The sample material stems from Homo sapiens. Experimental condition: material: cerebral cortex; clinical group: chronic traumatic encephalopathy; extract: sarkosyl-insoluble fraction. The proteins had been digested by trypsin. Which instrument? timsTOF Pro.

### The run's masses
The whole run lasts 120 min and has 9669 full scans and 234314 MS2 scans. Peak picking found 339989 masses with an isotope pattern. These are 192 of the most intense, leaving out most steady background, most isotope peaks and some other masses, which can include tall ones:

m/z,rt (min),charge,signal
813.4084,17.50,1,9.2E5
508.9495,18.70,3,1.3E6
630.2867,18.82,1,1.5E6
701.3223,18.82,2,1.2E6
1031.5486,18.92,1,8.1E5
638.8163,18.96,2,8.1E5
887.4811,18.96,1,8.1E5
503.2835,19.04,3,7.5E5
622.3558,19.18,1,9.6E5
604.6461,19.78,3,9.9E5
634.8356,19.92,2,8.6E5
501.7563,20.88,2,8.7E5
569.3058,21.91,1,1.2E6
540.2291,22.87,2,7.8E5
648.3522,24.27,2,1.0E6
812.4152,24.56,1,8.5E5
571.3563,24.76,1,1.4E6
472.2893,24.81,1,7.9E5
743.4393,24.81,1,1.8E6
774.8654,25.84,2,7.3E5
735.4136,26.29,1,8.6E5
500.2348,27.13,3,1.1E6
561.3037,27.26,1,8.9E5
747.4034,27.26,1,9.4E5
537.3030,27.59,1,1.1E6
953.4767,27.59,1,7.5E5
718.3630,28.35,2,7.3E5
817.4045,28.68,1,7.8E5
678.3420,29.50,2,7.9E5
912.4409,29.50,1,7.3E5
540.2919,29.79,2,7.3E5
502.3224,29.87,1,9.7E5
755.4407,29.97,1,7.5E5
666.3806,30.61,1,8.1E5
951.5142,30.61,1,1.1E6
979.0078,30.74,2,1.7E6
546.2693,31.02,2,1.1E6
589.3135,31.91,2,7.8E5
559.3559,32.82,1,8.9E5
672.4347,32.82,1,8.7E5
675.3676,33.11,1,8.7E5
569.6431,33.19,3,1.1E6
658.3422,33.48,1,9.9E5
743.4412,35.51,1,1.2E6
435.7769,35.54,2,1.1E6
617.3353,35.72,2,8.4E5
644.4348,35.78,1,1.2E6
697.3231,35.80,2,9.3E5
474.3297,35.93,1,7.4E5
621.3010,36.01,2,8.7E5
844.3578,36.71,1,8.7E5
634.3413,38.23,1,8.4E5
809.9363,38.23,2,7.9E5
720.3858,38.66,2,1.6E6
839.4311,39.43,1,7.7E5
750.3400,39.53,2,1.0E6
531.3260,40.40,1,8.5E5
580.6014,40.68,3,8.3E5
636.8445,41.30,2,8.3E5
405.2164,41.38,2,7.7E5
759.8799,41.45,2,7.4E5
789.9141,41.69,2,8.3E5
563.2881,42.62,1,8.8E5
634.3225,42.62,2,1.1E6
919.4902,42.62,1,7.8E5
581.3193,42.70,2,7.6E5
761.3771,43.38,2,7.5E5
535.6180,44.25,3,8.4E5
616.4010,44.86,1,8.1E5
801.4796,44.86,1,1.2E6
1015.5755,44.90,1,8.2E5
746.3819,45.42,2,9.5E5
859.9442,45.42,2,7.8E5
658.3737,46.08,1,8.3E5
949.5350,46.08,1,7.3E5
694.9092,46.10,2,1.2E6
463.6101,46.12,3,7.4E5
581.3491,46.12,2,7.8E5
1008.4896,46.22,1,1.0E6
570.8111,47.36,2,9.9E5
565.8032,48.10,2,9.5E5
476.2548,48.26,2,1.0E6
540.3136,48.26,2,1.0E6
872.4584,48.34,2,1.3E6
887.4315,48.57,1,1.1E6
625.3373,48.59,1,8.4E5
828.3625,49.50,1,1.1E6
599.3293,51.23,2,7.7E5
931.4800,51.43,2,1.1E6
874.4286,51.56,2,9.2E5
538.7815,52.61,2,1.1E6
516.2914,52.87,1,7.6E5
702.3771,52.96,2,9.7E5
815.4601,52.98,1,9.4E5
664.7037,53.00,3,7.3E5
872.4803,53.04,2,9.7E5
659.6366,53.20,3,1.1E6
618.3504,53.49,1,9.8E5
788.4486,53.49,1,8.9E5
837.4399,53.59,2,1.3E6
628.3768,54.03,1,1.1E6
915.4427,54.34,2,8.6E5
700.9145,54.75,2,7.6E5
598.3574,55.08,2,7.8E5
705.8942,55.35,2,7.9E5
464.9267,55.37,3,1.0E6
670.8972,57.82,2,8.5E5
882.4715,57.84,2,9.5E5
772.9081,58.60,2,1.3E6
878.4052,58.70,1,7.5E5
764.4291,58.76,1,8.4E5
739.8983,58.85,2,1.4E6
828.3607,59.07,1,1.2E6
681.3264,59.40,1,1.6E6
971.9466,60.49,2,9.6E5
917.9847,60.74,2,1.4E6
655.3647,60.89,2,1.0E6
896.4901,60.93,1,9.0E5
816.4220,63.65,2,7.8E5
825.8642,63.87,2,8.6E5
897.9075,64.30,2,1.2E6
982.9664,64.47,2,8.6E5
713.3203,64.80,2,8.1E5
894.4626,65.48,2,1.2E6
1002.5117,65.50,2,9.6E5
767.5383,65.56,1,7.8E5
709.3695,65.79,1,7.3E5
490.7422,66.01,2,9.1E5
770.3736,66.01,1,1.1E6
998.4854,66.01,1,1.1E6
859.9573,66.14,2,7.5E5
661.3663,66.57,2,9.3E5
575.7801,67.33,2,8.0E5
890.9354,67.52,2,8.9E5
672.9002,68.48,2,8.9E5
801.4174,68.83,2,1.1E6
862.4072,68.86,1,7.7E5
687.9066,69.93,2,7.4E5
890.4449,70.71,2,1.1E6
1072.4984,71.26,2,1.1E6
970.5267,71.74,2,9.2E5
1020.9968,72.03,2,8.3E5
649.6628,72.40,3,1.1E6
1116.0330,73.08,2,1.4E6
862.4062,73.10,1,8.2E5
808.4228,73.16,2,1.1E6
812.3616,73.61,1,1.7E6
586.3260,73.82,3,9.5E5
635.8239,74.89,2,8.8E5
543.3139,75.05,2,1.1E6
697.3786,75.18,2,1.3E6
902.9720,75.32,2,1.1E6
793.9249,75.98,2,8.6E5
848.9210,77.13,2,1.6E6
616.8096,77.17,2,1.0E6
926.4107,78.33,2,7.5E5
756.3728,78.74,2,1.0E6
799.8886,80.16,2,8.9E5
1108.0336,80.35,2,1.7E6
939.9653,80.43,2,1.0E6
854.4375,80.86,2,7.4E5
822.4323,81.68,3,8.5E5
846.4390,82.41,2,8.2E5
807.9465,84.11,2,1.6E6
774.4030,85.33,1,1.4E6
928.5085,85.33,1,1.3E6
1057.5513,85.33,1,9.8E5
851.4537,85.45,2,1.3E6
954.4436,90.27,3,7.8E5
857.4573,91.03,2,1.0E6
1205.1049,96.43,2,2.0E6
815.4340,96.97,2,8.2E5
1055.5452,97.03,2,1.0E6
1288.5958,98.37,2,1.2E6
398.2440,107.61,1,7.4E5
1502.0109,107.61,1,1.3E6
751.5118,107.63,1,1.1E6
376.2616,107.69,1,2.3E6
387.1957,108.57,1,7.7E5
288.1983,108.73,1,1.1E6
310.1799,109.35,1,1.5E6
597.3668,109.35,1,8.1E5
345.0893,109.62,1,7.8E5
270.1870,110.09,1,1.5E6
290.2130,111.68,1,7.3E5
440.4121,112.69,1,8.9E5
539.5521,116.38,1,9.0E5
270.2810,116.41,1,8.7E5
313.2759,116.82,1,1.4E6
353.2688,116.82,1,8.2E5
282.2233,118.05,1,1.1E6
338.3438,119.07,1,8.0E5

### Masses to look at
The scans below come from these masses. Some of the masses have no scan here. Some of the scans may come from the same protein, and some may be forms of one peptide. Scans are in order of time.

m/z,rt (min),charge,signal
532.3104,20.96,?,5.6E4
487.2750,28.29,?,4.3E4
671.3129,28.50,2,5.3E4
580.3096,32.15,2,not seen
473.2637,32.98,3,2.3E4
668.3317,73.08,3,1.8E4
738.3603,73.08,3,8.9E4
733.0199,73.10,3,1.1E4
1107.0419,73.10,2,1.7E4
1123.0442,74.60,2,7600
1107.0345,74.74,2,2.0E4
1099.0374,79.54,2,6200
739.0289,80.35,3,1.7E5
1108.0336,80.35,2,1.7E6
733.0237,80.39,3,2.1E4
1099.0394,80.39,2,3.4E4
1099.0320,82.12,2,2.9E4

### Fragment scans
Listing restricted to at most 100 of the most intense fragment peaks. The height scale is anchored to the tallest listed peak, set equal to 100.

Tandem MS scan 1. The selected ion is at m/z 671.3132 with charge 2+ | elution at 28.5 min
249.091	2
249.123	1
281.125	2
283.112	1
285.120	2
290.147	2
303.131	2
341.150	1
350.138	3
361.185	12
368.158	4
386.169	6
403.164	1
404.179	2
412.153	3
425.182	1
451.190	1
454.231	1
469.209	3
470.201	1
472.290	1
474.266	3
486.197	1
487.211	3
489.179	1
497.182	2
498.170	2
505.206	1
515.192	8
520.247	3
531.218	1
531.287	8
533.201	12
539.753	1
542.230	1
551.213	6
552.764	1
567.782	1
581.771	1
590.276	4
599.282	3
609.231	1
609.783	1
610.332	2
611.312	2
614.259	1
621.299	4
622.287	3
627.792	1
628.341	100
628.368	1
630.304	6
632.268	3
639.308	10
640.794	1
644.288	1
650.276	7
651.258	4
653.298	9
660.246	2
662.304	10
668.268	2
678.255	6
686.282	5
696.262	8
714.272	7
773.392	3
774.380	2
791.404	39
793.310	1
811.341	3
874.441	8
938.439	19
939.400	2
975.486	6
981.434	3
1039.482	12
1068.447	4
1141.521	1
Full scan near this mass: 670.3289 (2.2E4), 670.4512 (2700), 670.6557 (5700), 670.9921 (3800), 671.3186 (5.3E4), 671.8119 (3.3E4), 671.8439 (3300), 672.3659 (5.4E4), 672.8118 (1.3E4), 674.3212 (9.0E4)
ID: SGGTTM(+15.99)YPGIADR
Assignment confidence: 99%
Labelled peaks: 249.091 int(TM(+15.99)) | 285.120 b4-H2O+ | 290.147 y2+ | 303.131 b4+ | 350.138 int(TTM(+15.99)) | 361.185 y3+ | 386.169 b5-H2O+ | 404.179 b5+ | 412.153 int(TM(+15.99)Y) | 454.231 int(PGIAD) | 474.266 y4+ | 487.211 b6-CH4SO+ | 520.247 y9++ | 531.287 y5+ | 533.201 b6-H2O+ | 551.213 b6+ | 590.276 y11-H2O++ | 599.282 y11++ | 610.332 y6-H2O+ | 611.312 y6-NH3+ | 627.792 y12++ | 628.341 y6+ | 639.308 p-CH4SO++ | 650.276 b7-CH4SO+ | 662.304 p-H2O++ | 686.282 a7+ | 696.262 b7-H2O+ | 714.272 b7+ | 773.392 y7-H2O+ | 774.380 y7-NH3+ | 791.404 y7+ | 874.441 y8-CH4SO+ | 938.439 y8+ | 975.486 y9-CH4SO+ | 981.434 b10+ | 1039.482 y9+

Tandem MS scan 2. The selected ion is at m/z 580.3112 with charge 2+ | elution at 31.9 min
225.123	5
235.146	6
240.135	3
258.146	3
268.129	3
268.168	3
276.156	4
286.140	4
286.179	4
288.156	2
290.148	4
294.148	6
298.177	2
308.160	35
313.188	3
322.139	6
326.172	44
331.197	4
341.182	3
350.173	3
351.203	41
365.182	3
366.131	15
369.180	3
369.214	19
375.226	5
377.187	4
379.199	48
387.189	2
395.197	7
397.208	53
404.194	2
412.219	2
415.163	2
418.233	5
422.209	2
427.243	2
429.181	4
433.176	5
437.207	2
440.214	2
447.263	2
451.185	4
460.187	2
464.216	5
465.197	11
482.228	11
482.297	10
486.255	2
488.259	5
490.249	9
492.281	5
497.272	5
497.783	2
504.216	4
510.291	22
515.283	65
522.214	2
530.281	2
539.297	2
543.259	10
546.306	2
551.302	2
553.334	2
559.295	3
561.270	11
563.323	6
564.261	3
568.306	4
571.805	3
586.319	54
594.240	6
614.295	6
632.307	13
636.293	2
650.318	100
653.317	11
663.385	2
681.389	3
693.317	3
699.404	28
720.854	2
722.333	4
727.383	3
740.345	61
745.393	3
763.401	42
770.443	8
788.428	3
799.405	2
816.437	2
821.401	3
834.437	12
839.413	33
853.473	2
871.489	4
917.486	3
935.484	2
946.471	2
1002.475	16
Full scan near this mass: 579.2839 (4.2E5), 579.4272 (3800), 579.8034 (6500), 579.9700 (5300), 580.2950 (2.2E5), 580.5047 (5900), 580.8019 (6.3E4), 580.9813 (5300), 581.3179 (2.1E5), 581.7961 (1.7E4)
ID: (-18.01)-EITALAPSTM(+15.99)K
Assignment confidence: 75%
Also possible: none of these, 25%
Labelled peaks: 225.123 b2+ | 258.146 y5-CH4SO++ | 268.129 int(PST-H2O) | 268.168 int(ITA-H2O) | 286.140 int(PST) | 286.179 int(ITA) | 290.148 y5++ | 294.148 y2+ | 298.177 a3+ | 308.160 b3-H2O+ | 326.172 b3+ | 331.197 y3-CH4SO+ | 369.214 a4+ | 377.187 y3-H2O+ | 379.199 b4-H2O+ | 395.197 y3+ | 397.208 b4+ | 418.233 y4-CH4SO+ | 433.176 int(PSTM(+15.99)) | 464.216 y4-H2O+ | 465.197 y4-NH3+ | 482.228 y4+ | 482.297 a5+ | 492.281 b5-H2O+ | 510.291 b5+ | 515.283 y5-CH4SO+ | 561.270 y5-H2O+ | 563.323 b6-H2O+ | 586.319 y6-CH4SO+ | 632.307 y6-H2O+ | 650.318 y6+ | 699.404 y7-CH4SO+ | 745.393 y7-H2O+ | 763.401 y7+ | 770.443 y8-CH4SO+ | 834.437 y8+ | 871.489 y9-CH4SO+ | 935.484 y9+

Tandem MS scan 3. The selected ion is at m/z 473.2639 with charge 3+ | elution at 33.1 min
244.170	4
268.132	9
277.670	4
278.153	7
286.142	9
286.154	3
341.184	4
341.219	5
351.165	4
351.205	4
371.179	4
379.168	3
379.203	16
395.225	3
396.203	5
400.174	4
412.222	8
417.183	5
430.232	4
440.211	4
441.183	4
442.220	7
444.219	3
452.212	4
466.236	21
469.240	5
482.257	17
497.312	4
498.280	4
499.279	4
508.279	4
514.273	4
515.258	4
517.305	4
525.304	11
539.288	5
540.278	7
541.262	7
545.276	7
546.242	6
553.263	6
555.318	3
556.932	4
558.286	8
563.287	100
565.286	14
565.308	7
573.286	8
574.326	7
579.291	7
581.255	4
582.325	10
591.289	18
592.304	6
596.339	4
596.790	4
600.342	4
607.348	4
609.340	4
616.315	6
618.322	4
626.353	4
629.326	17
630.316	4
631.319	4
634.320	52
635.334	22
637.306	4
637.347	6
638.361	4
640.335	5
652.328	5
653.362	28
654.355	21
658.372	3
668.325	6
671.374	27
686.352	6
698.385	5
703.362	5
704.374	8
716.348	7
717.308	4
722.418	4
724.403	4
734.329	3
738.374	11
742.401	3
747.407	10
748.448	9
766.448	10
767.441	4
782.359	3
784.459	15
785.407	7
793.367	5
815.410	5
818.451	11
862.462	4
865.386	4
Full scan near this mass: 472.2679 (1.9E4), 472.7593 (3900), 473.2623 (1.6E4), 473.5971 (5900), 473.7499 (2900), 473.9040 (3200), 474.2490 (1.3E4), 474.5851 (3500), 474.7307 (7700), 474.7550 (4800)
ID: QKEITALAPSTMK
Assignment confidence: 99%
Labelled peaks: 268.132 int(PST-H2O) | 278.153 y2+ | 286.142 int(PST) | 379.203 y3+ | 417.183 int(PSTM) | 466.236 y4+ | 482.257 b4-NH3+ | 499.279 b4+ | 508.279 y10-NH3++ | 545.276 y5-H2O+ | 563.287 y5+ | 582.325 b5-H2O+ | 600.342 b5+ | 616.315 y6-H2O+ | 634.320 y6+ | 653.362 b6-H2O+ | 654.355 b6-NH3+ | 671.374 b6+ | 747.407 y7+ | 766.448 b7-H2O+ | 767.441 b7-NH3+ | 784.459 b7+ | 818.451 y8+

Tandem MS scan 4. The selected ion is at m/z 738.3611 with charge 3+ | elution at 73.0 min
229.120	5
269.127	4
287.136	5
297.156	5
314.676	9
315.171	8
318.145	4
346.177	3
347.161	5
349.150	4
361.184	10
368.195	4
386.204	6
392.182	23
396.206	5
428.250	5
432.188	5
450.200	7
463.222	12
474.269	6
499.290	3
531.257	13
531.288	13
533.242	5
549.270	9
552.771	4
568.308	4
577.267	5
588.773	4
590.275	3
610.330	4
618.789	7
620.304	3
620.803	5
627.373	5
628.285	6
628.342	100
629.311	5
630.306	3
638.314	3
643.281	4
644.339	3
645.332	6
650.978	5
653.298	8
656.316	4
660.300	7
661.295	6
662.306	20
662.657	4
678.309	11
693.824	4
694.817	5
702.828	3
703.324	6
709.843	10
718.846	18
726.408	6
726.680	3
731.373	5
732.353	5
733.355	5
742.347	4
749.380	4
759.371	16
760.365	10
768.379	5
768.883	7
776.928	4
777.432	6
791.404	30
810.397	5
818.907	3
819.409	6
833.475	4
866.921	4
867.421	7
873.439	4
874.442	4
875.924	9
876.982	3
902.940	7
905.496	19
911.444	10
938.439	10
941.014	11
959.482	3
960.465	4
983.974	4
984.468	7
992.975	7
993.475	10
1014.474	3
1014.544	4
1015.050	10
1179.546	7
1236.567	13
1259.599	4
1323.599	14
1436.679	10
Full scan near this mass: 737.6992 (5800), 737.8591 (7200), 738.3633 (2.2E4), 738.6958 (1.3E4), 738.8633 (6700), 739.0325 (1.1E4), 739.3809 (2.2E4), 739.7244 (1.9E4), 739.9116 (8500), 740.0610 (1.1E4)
ID: DLYANTVLSGGT(-18.01)TM(+15.99)YPGIADR
Assignment confidence: 45%
Also possible: DLYANTVLSGGTT(-18.01)M(+15.99)YPGIADR, 45%
Labelled peaks (first sequence): 229.120 b2+ | 269.127 int(ANT-H2O) | 287.136 int(ANT) | 314.676 y6++ | 318.145 int(YPG) | 349.150 int(YAN) | 361.184 y3+ | 386.204 int(ANTV) | 392.182 b3+ | 396.206 y7++ | 428.250 int(NTVL) | 450.200 int(YANT) | 463.222 b4+ | 474.269 y4+ | 531.288 y5+ | 549.270 a5+ | 577.267 b5+ | 590.275 y11++ | 610.330 y6-H2O+ | 618.789 y12++ | 628.342 y6+ | 630.306 y13-CH4SO++ | 653.298 y13-H2O++ | 660.300 b6-H2O+ | 662.306 y13++ | 678.309 b6+ | 709.843 y14-H2O++ | 718.846 y14++ | 732.353 p-H2O+++ | 759.371 b7-H2O+ | 768.379 y15++ | 768.883 y15++ M+1 | 791.404 y7+ | 810.397 y16-NH3++ | 818.907 y16++ | 819.409 y16++ M+1 | 866.921 y17-H2O++ | 867.421 y17-H2O++ M+1 | 873.439 b8-NH3+ | 874.442 y8-CH4SO+ | 875.924 y17++ | 911.444 y18++ | 938.439 y8+ | 959.482 b9-H2O+ | 960.465 b9-NH3+ | 983.974 y19-H2O++ | 984.468 y19-NH3++ | 992.975 y19++ | 993.475 y19++ M+1 | 1179.546 y11+ | 1236.567 y12+ | 1259.599 y13-CH4SO+ | 1323.599 y13+ | 1436.679 y14+

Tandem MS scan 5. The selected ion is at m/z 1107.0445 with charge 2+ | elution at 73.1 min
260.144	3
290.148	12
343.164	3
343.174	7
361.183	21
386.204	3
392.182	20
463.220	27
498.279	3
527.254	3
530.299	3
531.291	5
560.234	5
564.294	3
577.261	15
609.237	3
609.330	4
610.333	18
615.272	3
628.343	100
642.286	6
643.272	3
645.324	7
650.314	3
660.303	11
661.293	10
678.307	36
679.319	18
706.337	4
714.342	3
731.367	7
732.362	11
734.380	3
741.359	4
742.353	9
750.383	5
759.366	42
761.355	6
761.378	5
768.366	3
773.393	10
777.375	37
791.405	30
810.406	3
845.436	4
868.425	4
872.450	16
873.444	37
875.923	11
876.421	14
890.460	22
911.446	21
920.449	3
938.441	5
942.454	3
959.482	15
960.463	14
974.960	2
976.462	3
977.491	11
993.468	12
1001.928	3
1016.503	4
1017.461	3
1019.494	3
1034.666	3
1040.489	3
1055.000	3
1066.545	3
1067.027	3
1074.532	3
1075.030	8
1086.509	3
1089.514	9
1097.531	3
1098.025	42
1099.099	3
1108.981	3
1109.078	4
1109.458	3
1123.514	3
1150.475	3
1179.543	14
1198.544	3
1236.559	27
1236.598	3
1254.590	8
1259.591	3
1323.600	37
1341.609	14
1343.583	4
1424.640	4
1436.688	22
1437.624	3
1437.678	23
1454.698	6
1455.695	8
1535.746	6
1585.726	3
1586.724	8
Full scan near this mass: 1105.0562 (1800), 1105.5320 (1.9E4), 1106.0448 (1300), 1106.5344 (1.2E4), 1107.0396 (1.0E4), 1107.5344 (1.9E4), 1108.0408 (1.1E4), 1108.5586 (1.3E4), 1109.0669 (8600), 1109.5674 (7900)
ID: DLYANTVLSGGT(-18.01)TM(+15.99)YPGIADR
Assignment confidence: 45%
Also possible: DLYANTVLSGGTT(-18.01)M(+15.99)YPGIADR, 45%
Labelled peaks (first sequence): 290.148 y2+ | 343.174 y3-H2O+ | 361.183 y3+ | 386.204 int(ANTV) | 392.182 b3+ | 463.220 b4+ | 531.291 y5+ | 560.234 b5-NH3+ | 577.261 b5+ | 610.333 y6-H2O+ | 628.343 y6+ | 650.314 a6+ | 660.303 b6-H2O+ | 661.293 b6-NH3+ | 678.307 b6+ | 759.366 b7-H2O+ | 768.366 y15++ | 773.393 y7-H2O+ | 777.375 b7+ | 791.405 y7+ | 810.406 y16-NH3++ | 872.450 b8-H2O+ | 873.444 b8-NH3+ | 875.923 y17++ | 876.421 y17++ M+1 | 890.460 b8+ | 911.446 y18++ | 938.441 y8+ | 959.482 b9-H2O+ | 960.463 b9-NH3+ | 977.491 b9+ | 1016.503 b10-H2O+ | 1075.030 p-CH4SO++ | 1098.025 p-H2O++ | 1179.543 y11+ | 1236.559 y12+ | 1323.600 y13+ | 1436.688 y14+ | 1535.746 y15+ | 1585.726 b15+

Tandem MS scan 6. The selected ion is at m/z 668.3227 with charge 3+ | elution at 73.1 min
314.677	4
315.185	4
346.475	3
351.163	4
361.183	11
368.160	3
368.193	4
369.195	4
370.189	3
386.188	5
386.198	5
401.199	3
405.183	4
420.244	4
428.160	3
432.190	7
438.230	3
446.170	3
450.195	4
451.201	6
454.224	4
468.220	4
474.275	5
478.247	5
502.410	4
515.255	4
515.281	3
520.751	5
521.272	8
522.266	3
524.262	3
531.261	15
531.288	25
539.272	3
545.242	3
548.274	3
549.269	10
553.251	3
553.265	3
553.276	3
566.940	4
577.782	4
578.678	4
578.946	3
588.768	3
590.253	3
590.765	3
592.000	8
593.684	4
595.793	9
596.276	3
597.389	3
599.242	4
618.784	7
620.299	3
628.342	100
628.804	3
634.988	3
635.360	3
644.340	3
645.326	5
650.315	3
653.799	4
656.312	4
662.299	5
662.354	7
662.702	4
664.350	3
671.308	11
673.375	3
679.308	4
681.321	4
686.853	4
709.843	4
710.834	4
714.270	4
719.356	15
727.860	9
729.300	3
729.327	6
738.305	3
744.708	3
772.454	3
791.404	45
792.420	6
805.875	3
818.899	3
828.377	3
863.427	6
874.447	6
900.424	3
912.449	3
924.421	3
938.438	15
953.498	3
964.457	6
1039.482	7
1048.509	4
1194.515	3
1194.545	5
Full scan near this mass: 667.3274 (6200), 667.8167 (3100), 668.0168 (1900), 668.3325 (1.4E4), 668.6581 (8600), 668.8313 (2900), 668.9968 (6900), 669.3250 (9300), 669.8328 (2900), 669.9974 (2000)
Relative to scan 1, the neutral mass is about 661.33 Da heavier. Recurring here: that scan's y3+, y4+, y5+, y6+, y7+, y8+ and y9+. Shifted by that mass: scan 1's b4+ to 964.457 (b10+ here).
ID: YANTVLSGGTTM(+15.99)YPGIADR
Assignment confidence: 99%
Labelled peaks: 314.677 y6++ | 361.183 y3+ | 432.190 b4-H2O+ | 450.195 b4+ | 474.275 y4+ | 521.272 a5+ | 531.261 b5-H2O+ | 531.288 y5+ | 549.269 b5+ | 590.765 y11-NH3++ | 618.784 y12-H2O++ | 628.342 y6+ | 644.340 b6-H2O+ | 645.326 b6-NH3+ | 662.299 y13-H2O++ | 662.354 b6+ | 671.308 y13++ | 727.860 y14++ | 791.404 y7+ | 818.899 y16-H2O++ | 863.427 b9+ | 874.447 y8-CH4SO+ | 938.438 y8+ | 964.457 b10+ | 1039.482 y9+ | 1048.509 b11-NH3+ | 1194.545 b12-H2O+

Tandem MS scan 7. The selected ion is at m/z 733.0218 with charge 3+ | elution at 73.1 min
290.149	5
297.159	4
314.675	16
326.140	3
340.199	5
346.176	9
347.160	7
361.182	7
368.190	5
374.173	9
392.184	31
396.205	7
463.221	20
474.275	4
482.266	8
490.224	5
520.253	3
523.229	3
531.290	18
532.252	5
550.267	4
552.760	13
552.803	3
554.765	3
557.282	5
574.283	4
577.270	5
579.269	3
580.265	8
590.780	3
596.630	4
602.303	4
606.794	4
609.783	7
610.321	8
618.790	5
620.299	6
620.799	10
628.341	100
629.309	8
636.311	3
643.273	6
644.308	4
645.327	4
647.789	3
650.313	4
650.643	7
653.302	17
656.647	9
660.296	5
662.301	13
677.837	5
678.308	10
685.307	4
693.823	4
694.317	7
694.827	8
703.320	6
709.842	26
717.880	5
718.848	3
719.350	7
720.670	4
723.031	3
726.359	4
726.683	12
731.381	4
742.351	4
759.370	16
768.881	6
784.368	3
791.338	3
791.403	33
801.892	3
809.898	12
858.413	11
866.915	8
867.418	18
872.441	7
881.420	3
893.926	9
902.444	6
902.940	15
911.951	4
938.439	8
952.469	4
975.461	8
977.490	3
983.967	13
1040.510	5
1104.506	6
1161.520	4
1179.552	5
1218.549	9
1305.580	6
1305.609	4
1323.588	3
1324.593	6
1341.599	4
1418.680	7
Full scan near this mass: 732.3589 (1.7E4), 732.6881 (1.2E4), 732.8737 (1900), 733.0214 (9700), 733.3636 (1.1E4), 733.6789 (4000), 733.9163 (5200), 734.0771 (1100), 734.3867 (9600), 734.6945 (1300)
ID: not identified

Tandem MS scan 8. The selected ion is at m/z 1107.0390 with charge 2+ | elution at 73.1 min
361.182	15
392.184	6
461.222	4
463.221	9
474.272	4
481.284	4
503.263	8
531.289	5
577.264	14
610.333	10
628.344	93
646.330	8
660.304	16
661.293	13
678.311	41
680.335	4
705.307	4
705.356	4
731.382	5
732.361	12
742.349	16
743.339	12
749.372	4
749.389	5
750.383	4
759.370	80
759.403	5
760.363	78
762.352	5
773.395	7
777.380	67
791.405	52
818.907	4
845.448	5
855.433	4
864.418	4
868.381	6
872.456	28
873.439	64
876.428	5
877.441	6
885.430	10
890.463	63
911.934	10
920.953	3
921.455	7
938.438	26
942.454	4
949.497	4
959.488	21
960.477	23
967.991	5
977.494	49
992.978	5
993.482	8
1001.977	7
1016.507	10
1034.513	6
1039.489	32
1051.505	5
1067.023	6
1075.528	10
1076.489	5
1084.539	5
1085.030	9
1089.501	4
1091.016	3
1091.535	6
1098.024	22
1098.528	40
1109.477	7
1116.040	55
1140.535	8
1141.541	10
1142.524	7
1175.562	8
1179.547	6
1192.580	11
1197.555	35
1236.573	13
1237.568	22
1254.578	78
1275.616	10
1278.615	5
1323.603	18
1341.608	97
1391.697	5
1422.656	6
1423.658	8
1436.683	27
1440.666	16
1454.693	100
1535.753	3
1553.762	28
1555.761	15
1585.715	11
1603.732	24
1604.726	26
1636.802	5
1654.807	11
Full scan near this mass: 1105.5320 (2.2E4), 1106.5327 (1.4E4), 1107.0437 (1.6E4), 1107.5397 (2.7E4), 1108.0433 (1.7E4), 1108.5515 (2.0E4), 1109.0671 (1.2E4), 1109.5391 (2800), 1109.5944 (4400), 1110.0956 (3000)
Compared with scan 6, the neutral mass is about 210.12 Da heavier. The two peak together, so the shorter may have broken off the longer in the ion source. Recurring here: scan 6's y3+, y4+, y5+, y6+, y7+, y8+ and y9+.
ID: DLYANTVLS(-18.01)GGTTM(+15.99)YPGIADR
Assignment confidence: 70%
Also possible: DLYANTVLSGGT(-18.01)TM(+15.99)YPGIADR, 5%; none of these, 25%
Labelled peaks (first sequence): 361.182 y3+ | 392.184 b3+ | 463.221 b4+ | 474.272 y4+ | 531.289 y5+ | 577.264 b5+ | 610.333 y6-H2O+ | 628.344 y6+ | 660.304 b6-H2O+ | 661.293 b6-NH3+ | 678.311 b6+ | 749.389 a7+ | 759.370 b7-H2O+ | 760.363 b7-NH3+ | 773.395 y7-H2O+ | 777.380 b7+ | 791.405 y7+ | 818.907 y16++ | 872.456 b8-H2O+ | 873.439 b8-NH3+ | 890.463 b8+ | 938.438 y8+ | 942.454 b9-NH3+ | 959.488 b9+ | 992.978 y19++ | 993.482 y19++ M+1 | 1016.507 b10+ | 1039.489 y9+ | 1098.024 p-H2O++ | 1098.528 p-NH3++ | 1140.535 y10+ | 1141.541 y10+ M+1 | 1179.547 y11-H2O+ | 1197.555 y11+ | 1236.573 y12-H2O+ | 1237.568 y12-NH3+ | 1254.578 y12+ | 1275.616 b13+ | 1323.603 y13+ | 1422.656 b14+ | 1423.658 b14+ M+1 | 1436.683 y14+ | 1535.753 y15+ | 1585.715 b15+ | 1636.802 y16+

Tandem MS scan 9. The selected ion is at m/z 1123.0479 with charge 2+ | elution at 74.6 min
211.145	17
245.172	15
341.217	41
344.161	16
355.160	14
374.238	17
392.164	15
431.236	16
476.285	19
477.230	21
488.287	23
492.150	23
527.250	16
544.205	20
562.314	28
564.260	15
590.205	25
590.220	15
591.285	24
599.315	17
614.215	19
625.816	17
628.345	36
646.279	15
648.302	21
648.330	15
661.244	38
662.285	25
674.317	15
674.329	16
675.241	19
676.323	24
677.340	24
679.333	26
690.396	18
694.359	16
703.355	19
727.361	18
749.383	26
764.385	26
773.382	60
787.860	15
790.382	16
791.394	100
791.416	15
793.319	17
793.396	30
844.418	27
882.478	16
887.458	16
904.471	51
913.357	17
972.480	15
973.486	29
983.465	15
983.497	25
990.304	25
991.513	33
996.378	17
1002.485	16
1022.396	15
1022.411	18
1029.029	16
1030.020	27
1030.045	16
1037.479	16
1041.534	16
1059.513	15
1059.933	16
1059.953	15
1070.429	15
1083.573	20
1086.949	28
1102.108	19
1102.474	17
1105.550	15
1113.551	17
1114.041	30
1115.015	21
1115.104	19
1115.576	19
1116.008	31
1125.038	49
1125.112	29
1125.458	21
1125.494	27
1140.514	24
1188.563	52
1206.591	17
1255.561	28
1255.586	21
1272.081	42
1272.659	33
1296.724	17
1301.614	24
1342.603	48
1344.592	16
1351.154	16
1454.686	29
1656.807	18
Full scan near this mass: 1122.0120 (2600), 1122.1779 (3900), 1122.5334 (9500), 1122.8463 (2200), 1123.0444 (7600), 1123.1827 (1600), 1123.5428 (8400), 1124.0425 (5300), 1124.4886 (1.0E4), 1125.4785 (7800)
ID: not identified

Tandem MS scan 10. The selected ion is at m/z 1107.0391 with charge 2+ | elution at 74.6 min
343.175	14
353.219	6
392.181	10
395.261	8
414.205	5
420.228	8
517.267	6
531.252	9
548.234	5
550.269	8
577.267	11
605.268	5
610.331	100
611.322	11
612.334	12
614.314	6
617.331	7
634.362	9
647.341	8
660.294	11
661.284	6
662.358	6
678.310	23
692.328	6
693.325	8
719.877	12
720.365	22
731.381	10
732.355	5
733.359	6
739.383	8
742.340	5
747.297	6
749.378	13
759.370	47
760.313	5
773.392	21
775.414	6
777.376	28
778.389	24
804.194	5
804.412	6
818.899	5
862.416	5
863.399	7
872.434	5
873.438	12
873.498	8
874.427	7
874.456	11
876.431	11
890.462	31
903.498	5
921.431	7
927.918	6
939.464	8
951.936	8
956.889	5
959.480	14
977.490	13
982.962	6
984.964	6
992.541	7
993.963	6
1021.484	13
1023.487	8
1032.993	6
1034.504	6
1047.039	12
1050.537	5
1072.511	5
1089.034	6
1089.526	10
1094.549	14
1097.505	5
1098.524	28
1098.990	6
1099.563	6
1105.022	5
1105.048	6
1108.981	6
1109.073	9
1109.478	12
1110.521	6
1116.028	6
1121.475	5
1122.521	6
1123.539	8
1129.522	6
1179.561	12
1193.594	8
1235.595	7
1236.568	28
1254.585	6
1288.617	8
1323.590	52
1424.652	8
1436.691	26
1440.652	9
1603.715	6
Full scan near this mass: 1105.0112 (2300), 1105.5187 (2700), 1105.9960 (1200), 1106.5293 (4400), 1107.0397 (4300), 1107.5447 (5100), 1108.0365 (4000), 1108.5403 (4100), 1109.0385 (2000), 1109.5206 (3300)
ID: DLYANTVLSGGTTM(+15.99)YPGIAD(-18.01)R
Assignment confidence: 85%
Also possible: none of these, 15%
Labelled peaks: 343.175 y3+ | 392.181 b3+ | 577.267 b5+ | 610.331 y6+ | 660.294 b6-H2O+ | 661.284 b6-NH3+ | 678.310 b6+ | 749.378 a7+ | 759.370 b7-H2O+ | 773.392 y7+ | 777.376 b7+ | 818.899 y16++ | 872.434 b8-H2O+ | 873.438 b8-NH3+ | 890.462 b8+ | 959.480 b9-H2O+ | 977.490 b9+ | 1021.484 y9+ | 1034.504 b10+ | 1098.524 p-NH3++ | 1122.521 y10+ | 1179.561 y11+ | 1236.568 y12+ | 1323.590 y13+ | 1436.691 y14+ | 1440.652 b14+ | 1603.715 b15+

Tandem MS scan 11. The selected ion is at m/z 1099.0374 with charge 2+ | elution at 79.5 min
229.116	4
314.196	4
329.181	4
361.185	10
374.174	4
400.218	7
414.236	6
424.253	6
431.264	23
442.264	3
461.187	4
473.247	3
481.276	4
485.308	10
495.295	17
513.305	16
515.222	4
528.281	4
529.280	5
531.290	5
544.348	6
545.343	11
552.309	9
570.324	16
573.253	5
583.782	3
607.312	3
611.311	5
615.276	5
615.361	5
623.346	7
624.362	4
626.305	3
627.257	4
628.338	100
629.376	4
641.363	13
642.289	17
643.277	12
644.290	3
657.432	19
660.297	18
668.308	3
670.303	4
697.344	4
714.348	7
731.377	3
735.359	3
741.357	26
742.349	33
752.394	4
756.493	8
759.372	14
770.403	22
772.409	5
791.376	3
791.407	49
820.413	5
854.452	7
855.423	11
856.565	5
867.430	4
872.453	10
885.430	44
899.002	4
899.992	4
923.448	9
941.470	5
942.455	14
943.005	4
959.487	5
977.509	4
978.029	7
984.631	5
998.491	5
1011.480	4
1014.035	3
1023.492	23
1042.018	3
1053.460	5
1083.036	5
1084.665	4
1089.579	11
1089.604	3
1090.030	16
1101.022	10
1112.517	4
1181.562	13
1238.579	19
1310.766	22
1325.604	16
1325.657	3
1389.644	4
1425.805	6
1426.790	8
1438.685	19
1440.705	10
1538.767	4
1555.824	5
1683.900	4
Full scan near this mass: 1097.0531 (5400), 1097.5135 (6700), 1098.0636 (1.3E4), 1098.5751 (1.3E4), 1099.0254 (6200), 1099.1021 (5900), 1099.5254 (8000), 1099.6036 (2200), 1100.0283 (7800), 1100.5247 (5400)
Against scan 6, this peptide measures about 194.11 Da heavier. Shared peaks include that scan's y3+, y5+, y6+ and y7+.
ID: DLYANT(-18.01)VLSGGTTMYPGIADR
Assignment confidence: 65%
Also possible: D(-18.01)LYANTVLSGGTTMYPGIADR, 20%; none of these, 15%
Labelled peaks (first sequence): 229.116 b2+ | 361.185 y3+ | 374.174 b3-H2O+ | 531.290 y5+ | 611.311 y6-NH3+ | 628.338 y6+ | 642.289 b6-H2O+ | 643.277 b6-NH3+ | 660.297 b6+ | 731.377 a7+ | 741.357 b7-H2O+ | 742.349 b7-NH3+ | 759.372 b7+ | 791.407 y7+ | 854.452 b8-H2O+ | 855.423 b8-NH3+ | 872.453 b8+ | 941.470 b9-H2O+ | 942.455 b9-NH3+ | 959.487 b9+ | 998.491 b10-H2O+ | 1023.492 y9+ | 1090.030 p-H2O++ | 1181.562 y11+ | 1238.579 y12+ | 1325.604 y13+ | 1389.644 b14-NH3+ | 1438.685 y14+

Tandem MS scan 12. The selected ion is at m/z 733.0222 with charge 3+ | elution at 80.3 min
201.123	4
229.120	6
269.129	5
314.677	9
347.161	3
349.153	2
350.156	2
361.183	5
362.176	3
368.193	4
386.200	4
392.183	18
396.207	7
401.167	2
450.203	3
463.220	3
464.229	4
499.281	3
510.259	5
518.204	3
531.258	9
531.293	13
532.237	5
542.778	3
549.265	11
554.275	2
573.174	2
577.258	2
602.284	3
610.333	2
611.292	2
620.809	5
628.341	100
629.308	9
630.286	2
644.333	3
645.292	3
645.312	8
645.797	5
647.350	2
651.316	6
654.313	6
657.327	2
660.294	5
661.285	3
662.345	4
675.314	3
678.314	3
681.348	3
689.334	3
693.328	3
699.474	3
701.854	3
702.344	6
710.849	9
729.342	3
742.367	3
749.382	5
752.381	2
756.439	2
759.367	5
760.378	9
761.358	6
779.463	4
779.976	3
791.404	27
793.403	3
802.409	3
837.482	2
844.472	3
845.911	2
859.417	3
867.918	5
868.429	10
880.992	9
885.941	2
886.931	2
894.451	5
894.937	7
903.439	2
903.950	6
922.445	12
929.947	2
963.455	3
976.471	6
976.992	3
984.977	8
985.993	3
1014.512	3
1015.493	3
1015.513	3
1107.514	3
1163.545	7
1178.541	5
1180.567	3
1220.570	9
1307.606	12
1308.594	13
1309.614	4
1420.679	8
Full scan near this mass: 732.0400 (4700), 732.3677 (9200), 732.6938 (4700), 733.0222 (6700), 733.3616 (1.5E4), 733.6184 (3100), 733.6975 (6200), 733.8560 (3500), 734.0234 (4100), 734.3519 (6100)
ID: DLYANTVLSGGT(-18.01)TMYPGIADR
Assignment confidence: 45%
Also possible: DLYANTVLSGGTT(-18.01)MYPGIADR, 45%; none of these, 10%
Labelled peaks (first sequence): 201.123 a2+ | 229.120 b2+ | 314.677 y6++ | 349.153 int(YAN) | 361.183 y3+ | 386.200 int(ANTV) | 392.183 b3+ | 396.207 y7++ | 463.220 b4+ | 531.293 y5+ | 549.265 a5+ | 577.258 b5+ | 602.284 y12-NH3++ | 610.333 y6-H2O+ | 628.341 y6+ | 645.292 y13-H2O++ | 645.797 y13-NH3++ | 654.313 y13++ | 660.294 b6-H2O+ | 661.285 b6-NH3+ | 678.314 b6+ | 701.854 y14-H2O++ | 702.344 y14-NH3++ | 710.849 y14++ | 759.367 b7-H2O+ | 760.378 y15++ | 791.404 y7+ | 859.417 y17-NH3++ | 867.918 y17++ | 894.451 y18-H2O++ | 894.937 y18-NH3++ | 903.439 y18++ | 922.445 y8+ | 976.471 y19-NH3++ | 984.977 y19++ | 1163.545 y11+ | 1220.570 y12+ | 1307.606 y13+ | 1420.679 y14+

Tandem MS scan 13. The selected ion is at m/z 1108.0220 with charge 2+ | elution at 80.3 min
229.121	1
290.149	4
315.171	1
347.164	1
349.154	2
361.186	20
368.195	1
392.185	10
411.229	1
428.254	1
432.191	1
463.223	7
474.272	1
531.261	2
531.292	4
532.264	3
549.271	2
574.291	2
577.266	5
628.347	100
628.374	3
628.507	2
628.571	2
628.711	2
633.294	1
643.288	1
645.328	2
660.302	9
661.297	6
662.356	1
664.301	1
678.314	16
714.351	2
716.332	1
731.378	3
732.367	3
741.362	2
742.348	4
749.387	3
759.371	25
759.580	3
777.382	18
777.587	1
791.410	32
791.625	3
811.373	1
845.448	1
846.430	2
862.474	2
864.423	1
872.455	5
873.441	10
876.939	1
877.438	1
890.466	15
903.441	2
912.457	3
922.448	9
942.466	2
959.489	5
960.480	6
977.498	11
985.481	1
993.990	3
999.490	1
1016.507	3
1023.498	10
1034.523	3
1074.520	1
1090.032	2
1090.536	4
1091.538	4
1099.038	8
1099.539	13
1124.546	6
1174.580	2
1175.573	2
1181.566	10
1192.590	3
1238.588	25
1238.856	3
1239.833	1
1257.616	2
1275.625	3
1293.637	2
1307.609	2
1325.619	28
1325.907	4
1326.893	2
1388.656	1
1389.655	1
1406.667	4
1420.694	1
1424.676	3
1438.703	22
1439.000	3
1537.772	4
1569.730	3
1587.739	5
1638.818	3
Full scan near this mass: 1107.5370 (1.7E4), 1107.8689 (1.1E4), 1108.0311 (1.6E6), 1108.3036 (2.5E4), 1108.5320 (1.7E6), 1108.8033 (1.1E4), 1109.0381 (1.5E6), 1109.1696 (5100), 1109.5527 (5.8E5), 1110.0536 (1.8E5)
Compared with scan 10, this peptide measures about 1.97 Da heavier. Shared peaks include scan 10's b3+, b5+, b6+, b7+, b8+, b9+ and b10+.
ID: DLYANTVLSGGTTMYPGIADR
Assignment confidence: 90%
Labelled peaks: 229.121 b2+ | 290.149 y2+ | 315.171 int(NTV) | 349.154 int(YAN) | 361.186 y3+ | 392.185 b3+ | 428.254 int(NTVL) | 463.223 b4+ | 474.272 y4+ | 531.292 y5+ | 549.271 a5+ | 577.266 b5+ | 628.347 y6+ | 660.302 b6-H2O+ | 678.314 b6+ | 749.387 a7+ | 759.371 b7-H2O+ | 777.382 b7+ | 791.410 y7+ | 862.474 a8+ | 872.455 b8-H2O+ | 873.441 b8-NH3+ | 876.939 y17++ | 877.438 y17++ M+1 | 890.466 b8+ | 903.441 y18-H2O++ | 912.457 y18++ | 922.448 y8+ | 959.489 b9-H2O+ | 960.480 b9-NH3+ | 977.498 b9+ | 985.481 y19-NH3++ | 993.990 y19++ | 1016.507 b10-H2O+ | 1023.498 y9+ | 1034.523 b10+ | 1074.520 b11-NH3+ | 1091.538 b11+ | 1099.038 p-H2O++ | 1099.539 p-NH3++ | 1124.546 y10+ | 1174.580 b12-H2O+ | 1175.573 b12-NH3+ | 1181.566 y11+ | 1192.590 b12+ | 1238.588 y12+ | 1275.625 b13-H2O+ | 1293.637 b13+ | 1307.609 y13-H2O+ | 1325.619 y13+ | 1406.667 b14-H2O+ | 1420.694 y14-H2O+ | 1424.676 b14+ | 1438.703 y14+ | 1537.772 y15+ | 1569.730 b15-H2O+ | 1587.739 b15+ | 1638.818 y16+

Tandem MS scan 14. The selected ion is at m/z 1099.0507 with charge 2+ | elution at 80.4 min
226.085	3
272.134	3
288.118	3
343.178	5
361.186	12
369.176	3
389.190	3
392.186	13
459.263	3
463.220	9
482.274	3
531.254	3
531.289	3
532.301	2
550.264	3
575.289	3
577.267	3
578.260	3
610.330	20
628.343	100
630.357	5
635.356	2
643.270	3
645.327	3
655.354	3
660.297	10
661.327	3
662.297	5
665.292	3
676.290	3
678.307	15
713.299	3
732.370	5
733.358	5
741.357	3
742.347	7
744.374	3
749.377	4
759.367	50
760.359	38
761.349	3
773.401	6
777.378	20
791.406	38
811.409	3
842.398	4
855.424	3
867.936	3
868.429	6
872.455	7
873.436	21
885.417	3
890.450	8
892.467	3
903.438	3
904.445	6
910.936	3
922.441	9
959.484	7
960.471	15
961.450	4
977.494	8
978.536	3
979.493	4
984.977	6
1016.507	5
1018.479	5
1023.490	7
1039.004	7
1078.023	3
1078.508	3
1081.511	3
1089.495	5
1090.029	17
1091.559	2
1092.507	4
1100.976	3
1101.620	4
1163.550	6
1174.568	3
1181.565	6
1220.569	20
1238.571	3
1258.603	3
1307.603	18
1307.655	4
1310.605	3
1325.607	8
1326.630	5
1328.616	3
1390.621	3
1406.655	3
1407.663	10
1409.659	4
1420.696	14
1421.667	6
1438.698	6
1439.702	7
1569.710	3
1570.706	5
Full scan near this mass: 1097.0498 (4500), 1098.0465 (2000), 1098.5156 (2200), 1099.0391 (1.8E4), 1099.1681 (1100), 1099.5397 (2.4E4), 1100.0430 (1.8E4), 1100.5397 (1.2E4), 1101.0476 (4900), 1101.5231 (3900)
Compared with scan 10, this peptide measures about 15.98 Da lighter. Shared peaks include that scan's b3+, b5+, b6+, b7+, b8+ and b9+. Moved by the same mass: that scan's y12+ to 1220.569, y13+ to 1307.603, y14+ to 1420.696.
ID: DLYANTVLSGGT(-18.01)TMYPGIADR
Assignment confidence: 80%
Also possible: none of these, 20%
Labelled peaks: 272.134 y2-H2O+ | 343.178 y3-H2O+ | 361.186 y3+ | 392.186 b3+ | 463.220 b4+ | 531.289 y5+ | 577.267 b5+ | 610.330 y6-H2O+ | 628.343 y6+ | 660.297 b6-H2O+ | 678.307 b6+ | 749.377 a7+ | 759.367 b7-H2O+ | 760.359 b7-NH3+ | 773.401 y7-H2O+ | 777.378 b7+ | 791.406 y7+ | 867.936 y17++ | 872.455 b8-H2O+ | 873.436 b8-NH3+ | 890.450 b8+ | 903.438 y18++ | 904.445 y8-H2O+ | 922.441 y8+ | 959.484 b9-H2O+ | 960.471 b9-NH3+ | 977.494 b9+ | 984.977 y19++ | 1016.507 b10-H2O+ | 1023.490 y9+ | 1089.495 y10-NH3+ | 1090.029 p-H2O++ | 1163.550 y11+ | 1174.568 b12+ | 1220.569 y12+ | 1258.603 b13-NH3+ | 1307.603 y13+ | 1406.655 b14+ | 1420.696 y14+ | 1569.710 b15+

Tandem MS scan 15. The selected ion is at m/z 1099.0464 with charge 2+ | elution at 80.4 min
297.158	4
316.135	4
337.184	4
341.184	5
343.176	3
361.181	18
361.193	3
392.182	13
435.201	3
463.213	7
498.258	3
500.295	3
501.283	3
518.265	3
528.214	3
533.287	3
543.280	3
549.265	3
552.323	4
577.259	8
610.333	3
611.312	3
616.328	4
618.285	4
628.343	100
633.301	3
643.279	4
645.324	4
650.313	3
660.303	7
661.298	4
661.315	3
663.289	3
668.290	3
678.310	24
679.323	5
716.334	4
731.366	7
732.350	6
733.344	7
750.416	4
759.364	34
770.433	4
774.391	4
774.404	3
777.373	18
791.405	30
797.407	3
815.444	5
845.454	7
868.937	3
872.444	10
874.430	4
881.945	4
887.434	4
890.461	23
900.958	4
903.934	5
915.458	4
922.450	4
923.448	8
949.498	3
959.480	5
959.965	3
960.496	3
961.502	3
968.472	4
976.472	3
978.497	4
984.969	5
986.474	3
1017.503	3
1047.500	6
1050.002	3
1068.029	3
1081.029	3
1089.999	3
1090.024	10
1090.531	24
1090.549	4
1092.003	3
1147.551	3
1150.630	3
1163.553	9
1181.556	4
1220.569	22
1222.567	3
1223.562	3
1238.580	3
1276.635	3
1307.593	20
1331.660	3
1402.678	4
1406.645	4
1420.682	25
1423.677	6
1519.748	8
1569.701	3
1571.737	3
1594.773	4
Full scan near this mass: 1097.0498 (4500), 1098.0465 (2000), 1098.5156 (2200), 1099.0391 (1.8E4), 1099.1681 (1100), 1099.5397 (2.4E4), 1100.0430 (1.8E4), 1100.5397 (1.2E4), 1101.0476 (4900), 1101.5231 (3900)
ID: unidentified

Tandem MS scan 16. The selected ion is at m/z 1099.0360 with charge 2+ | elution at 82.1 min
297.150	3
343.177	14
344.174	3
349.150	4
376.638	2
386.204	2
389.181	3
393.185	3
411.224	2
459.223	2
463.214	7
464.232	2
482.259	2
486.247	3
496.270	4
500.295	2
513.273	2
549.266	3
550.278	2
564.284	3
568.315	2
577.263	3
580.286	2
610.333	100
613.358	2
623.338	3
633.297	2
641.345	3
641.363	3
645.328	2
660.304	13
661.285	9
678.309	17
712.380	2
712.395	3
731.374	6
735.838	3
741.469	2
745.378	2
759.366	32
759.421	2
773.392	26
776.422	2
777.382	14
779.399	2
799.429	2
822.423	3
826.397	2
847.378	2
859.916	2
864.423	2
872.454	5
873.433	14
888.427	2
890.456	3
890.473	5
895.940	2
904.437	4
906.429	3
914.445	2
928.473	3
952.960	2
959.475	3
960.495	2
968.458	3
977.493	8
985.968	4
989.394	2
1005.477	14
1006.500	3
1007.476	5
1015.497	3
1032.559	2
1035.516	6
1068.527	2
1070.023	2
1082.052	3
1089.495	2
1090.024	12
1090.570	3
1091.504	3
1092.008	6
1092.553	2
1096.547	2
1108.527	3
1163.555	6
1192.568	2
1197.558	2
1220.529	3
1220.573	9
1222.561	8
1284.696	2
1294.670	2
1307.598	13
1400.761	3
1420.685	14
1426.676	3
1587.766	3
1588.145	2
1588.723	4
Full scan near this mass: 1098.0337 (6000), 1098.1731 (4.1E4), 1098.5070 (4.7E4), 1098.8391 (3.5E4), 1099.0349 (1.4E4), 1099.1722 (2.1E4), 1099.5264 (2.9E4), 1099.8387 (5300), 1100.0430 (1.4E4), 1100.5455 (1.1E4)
Compared with scan 10, the neutral mass is about 16.01 Da lighter. Shared peaks include scan 10's b5+, b6+, b7+, b8+, b9+, y3+, y6+ and y7+. Moved by the same mass: that scan's y9+ to 1005.477, y11+ to 1163.555, y12+ to 1220.573, y13+ to 1307.598, y14+ to 1420.685.
ID: DLYANTVLSGGTTMYPGIAD(-18.01)R
Assignment confidence: 85%
Also possible: none of these, 15%
Labelled peaks: 343.177 y3+ | 349.150 int(YAN) | 386.204 int(ANTV) | 463.214 b4+ | 513.273 y5+ | 549.266 a5+ | 577.263 b5+ | 610.333 y6+ | 660.304 b6-H2O+ | 661.285 b6-NH3+ | 678.309 b6+ | 759.366 b7-H2O+ | 773.392 y7+ | 777.382 b7+ | 872.454 b8-H2O+ | 873.433 b8-NH3+ | 890.456 b8+ | 904.437 y8+ | 959.475 b9-H2O+ | 977.493 b9+ | 1005.477 y9+ | 1089.495 y10-NH3+ | 1090.024 p-H2O++ | 1163.555 y11+ | 1192.568 b12+ | 1220.573 y12+ | 1307.598 y13+ | 1420.685 y14+ | 1587.766 b15+

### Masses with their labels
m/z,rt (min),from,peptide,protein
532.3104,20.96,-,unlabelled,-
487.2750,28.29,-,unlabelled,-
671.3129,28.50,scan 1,SGGTTM(+15.99)YPGIADR,ACTG1 (or a close relative)
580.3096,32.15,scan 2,(-18.01)-EITALAPSTM(+15.99)K (uncertain),"ACTG1 (or a close relative), if the peptide is right"
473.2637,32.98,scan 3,QKEITALAPSTMK,ACTG1 (or a close relative)
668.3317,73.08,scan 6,YANTVLSGGTTM(+15.99)YPGIADR,ACTG1 (or a close relative)
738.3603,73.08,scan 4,DLYANTVLSGGT(-18.01)TM(+15.99)YPGIADR (site uncertain),ACTG1 (or a close relative)
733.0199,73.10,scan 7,unlabelled,-
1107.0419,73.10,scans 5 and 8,DLYANTVLS(-18.01)GGTTM(+15.99)YPGIADR (uncertain),"ACTG1 (or a close relative), if the peptide is right"
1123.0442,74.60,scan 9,unlabelled,-
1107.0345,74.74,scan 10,DLYANTVLSGGTTM(+15.99)YPGIAD(-18.01)R,ACTG1 (or a close relative)
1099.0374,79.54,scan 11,DLYANT(-18.01)VLSGGTTMYPGIADR (site uncertain),ACTG1 (or a close relative)
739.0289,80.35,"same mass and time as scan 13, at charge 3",DLYANTVLSGGTTMYPGIADR,ACTG1 (or a close relative)
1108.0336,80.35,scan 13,DLYANTVLSGGTTMYPGIADR,ACTG1 (or a close relative)
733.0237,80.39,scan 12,DLYANTVLSGGT(-18.01)TMYPGIADR (site uncertain),ACTG1 (or a close relative)
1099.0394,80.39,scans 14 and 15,DLYANTVLSGGT(-18.01)TMYPGIADR (uncertain),"ACTG1 (or a close relative), if the peptide is right"
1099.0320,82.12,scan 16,DLYANTVLSGGTTMYPGIAD(-18.01)R,ACTG1 (or a close relative)

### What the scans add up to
- Scans 1, 3, 4, 5, 6, 10, 11, 12, 13 and 16: 4 peptides of Actin, cytoplasmic 2 (ACTG1, P63261). These scans cover residues 292-312 and 314-326 of its 375 residues. Each could also come from a close relative. Scans 2, 8 and 14 may belong here too.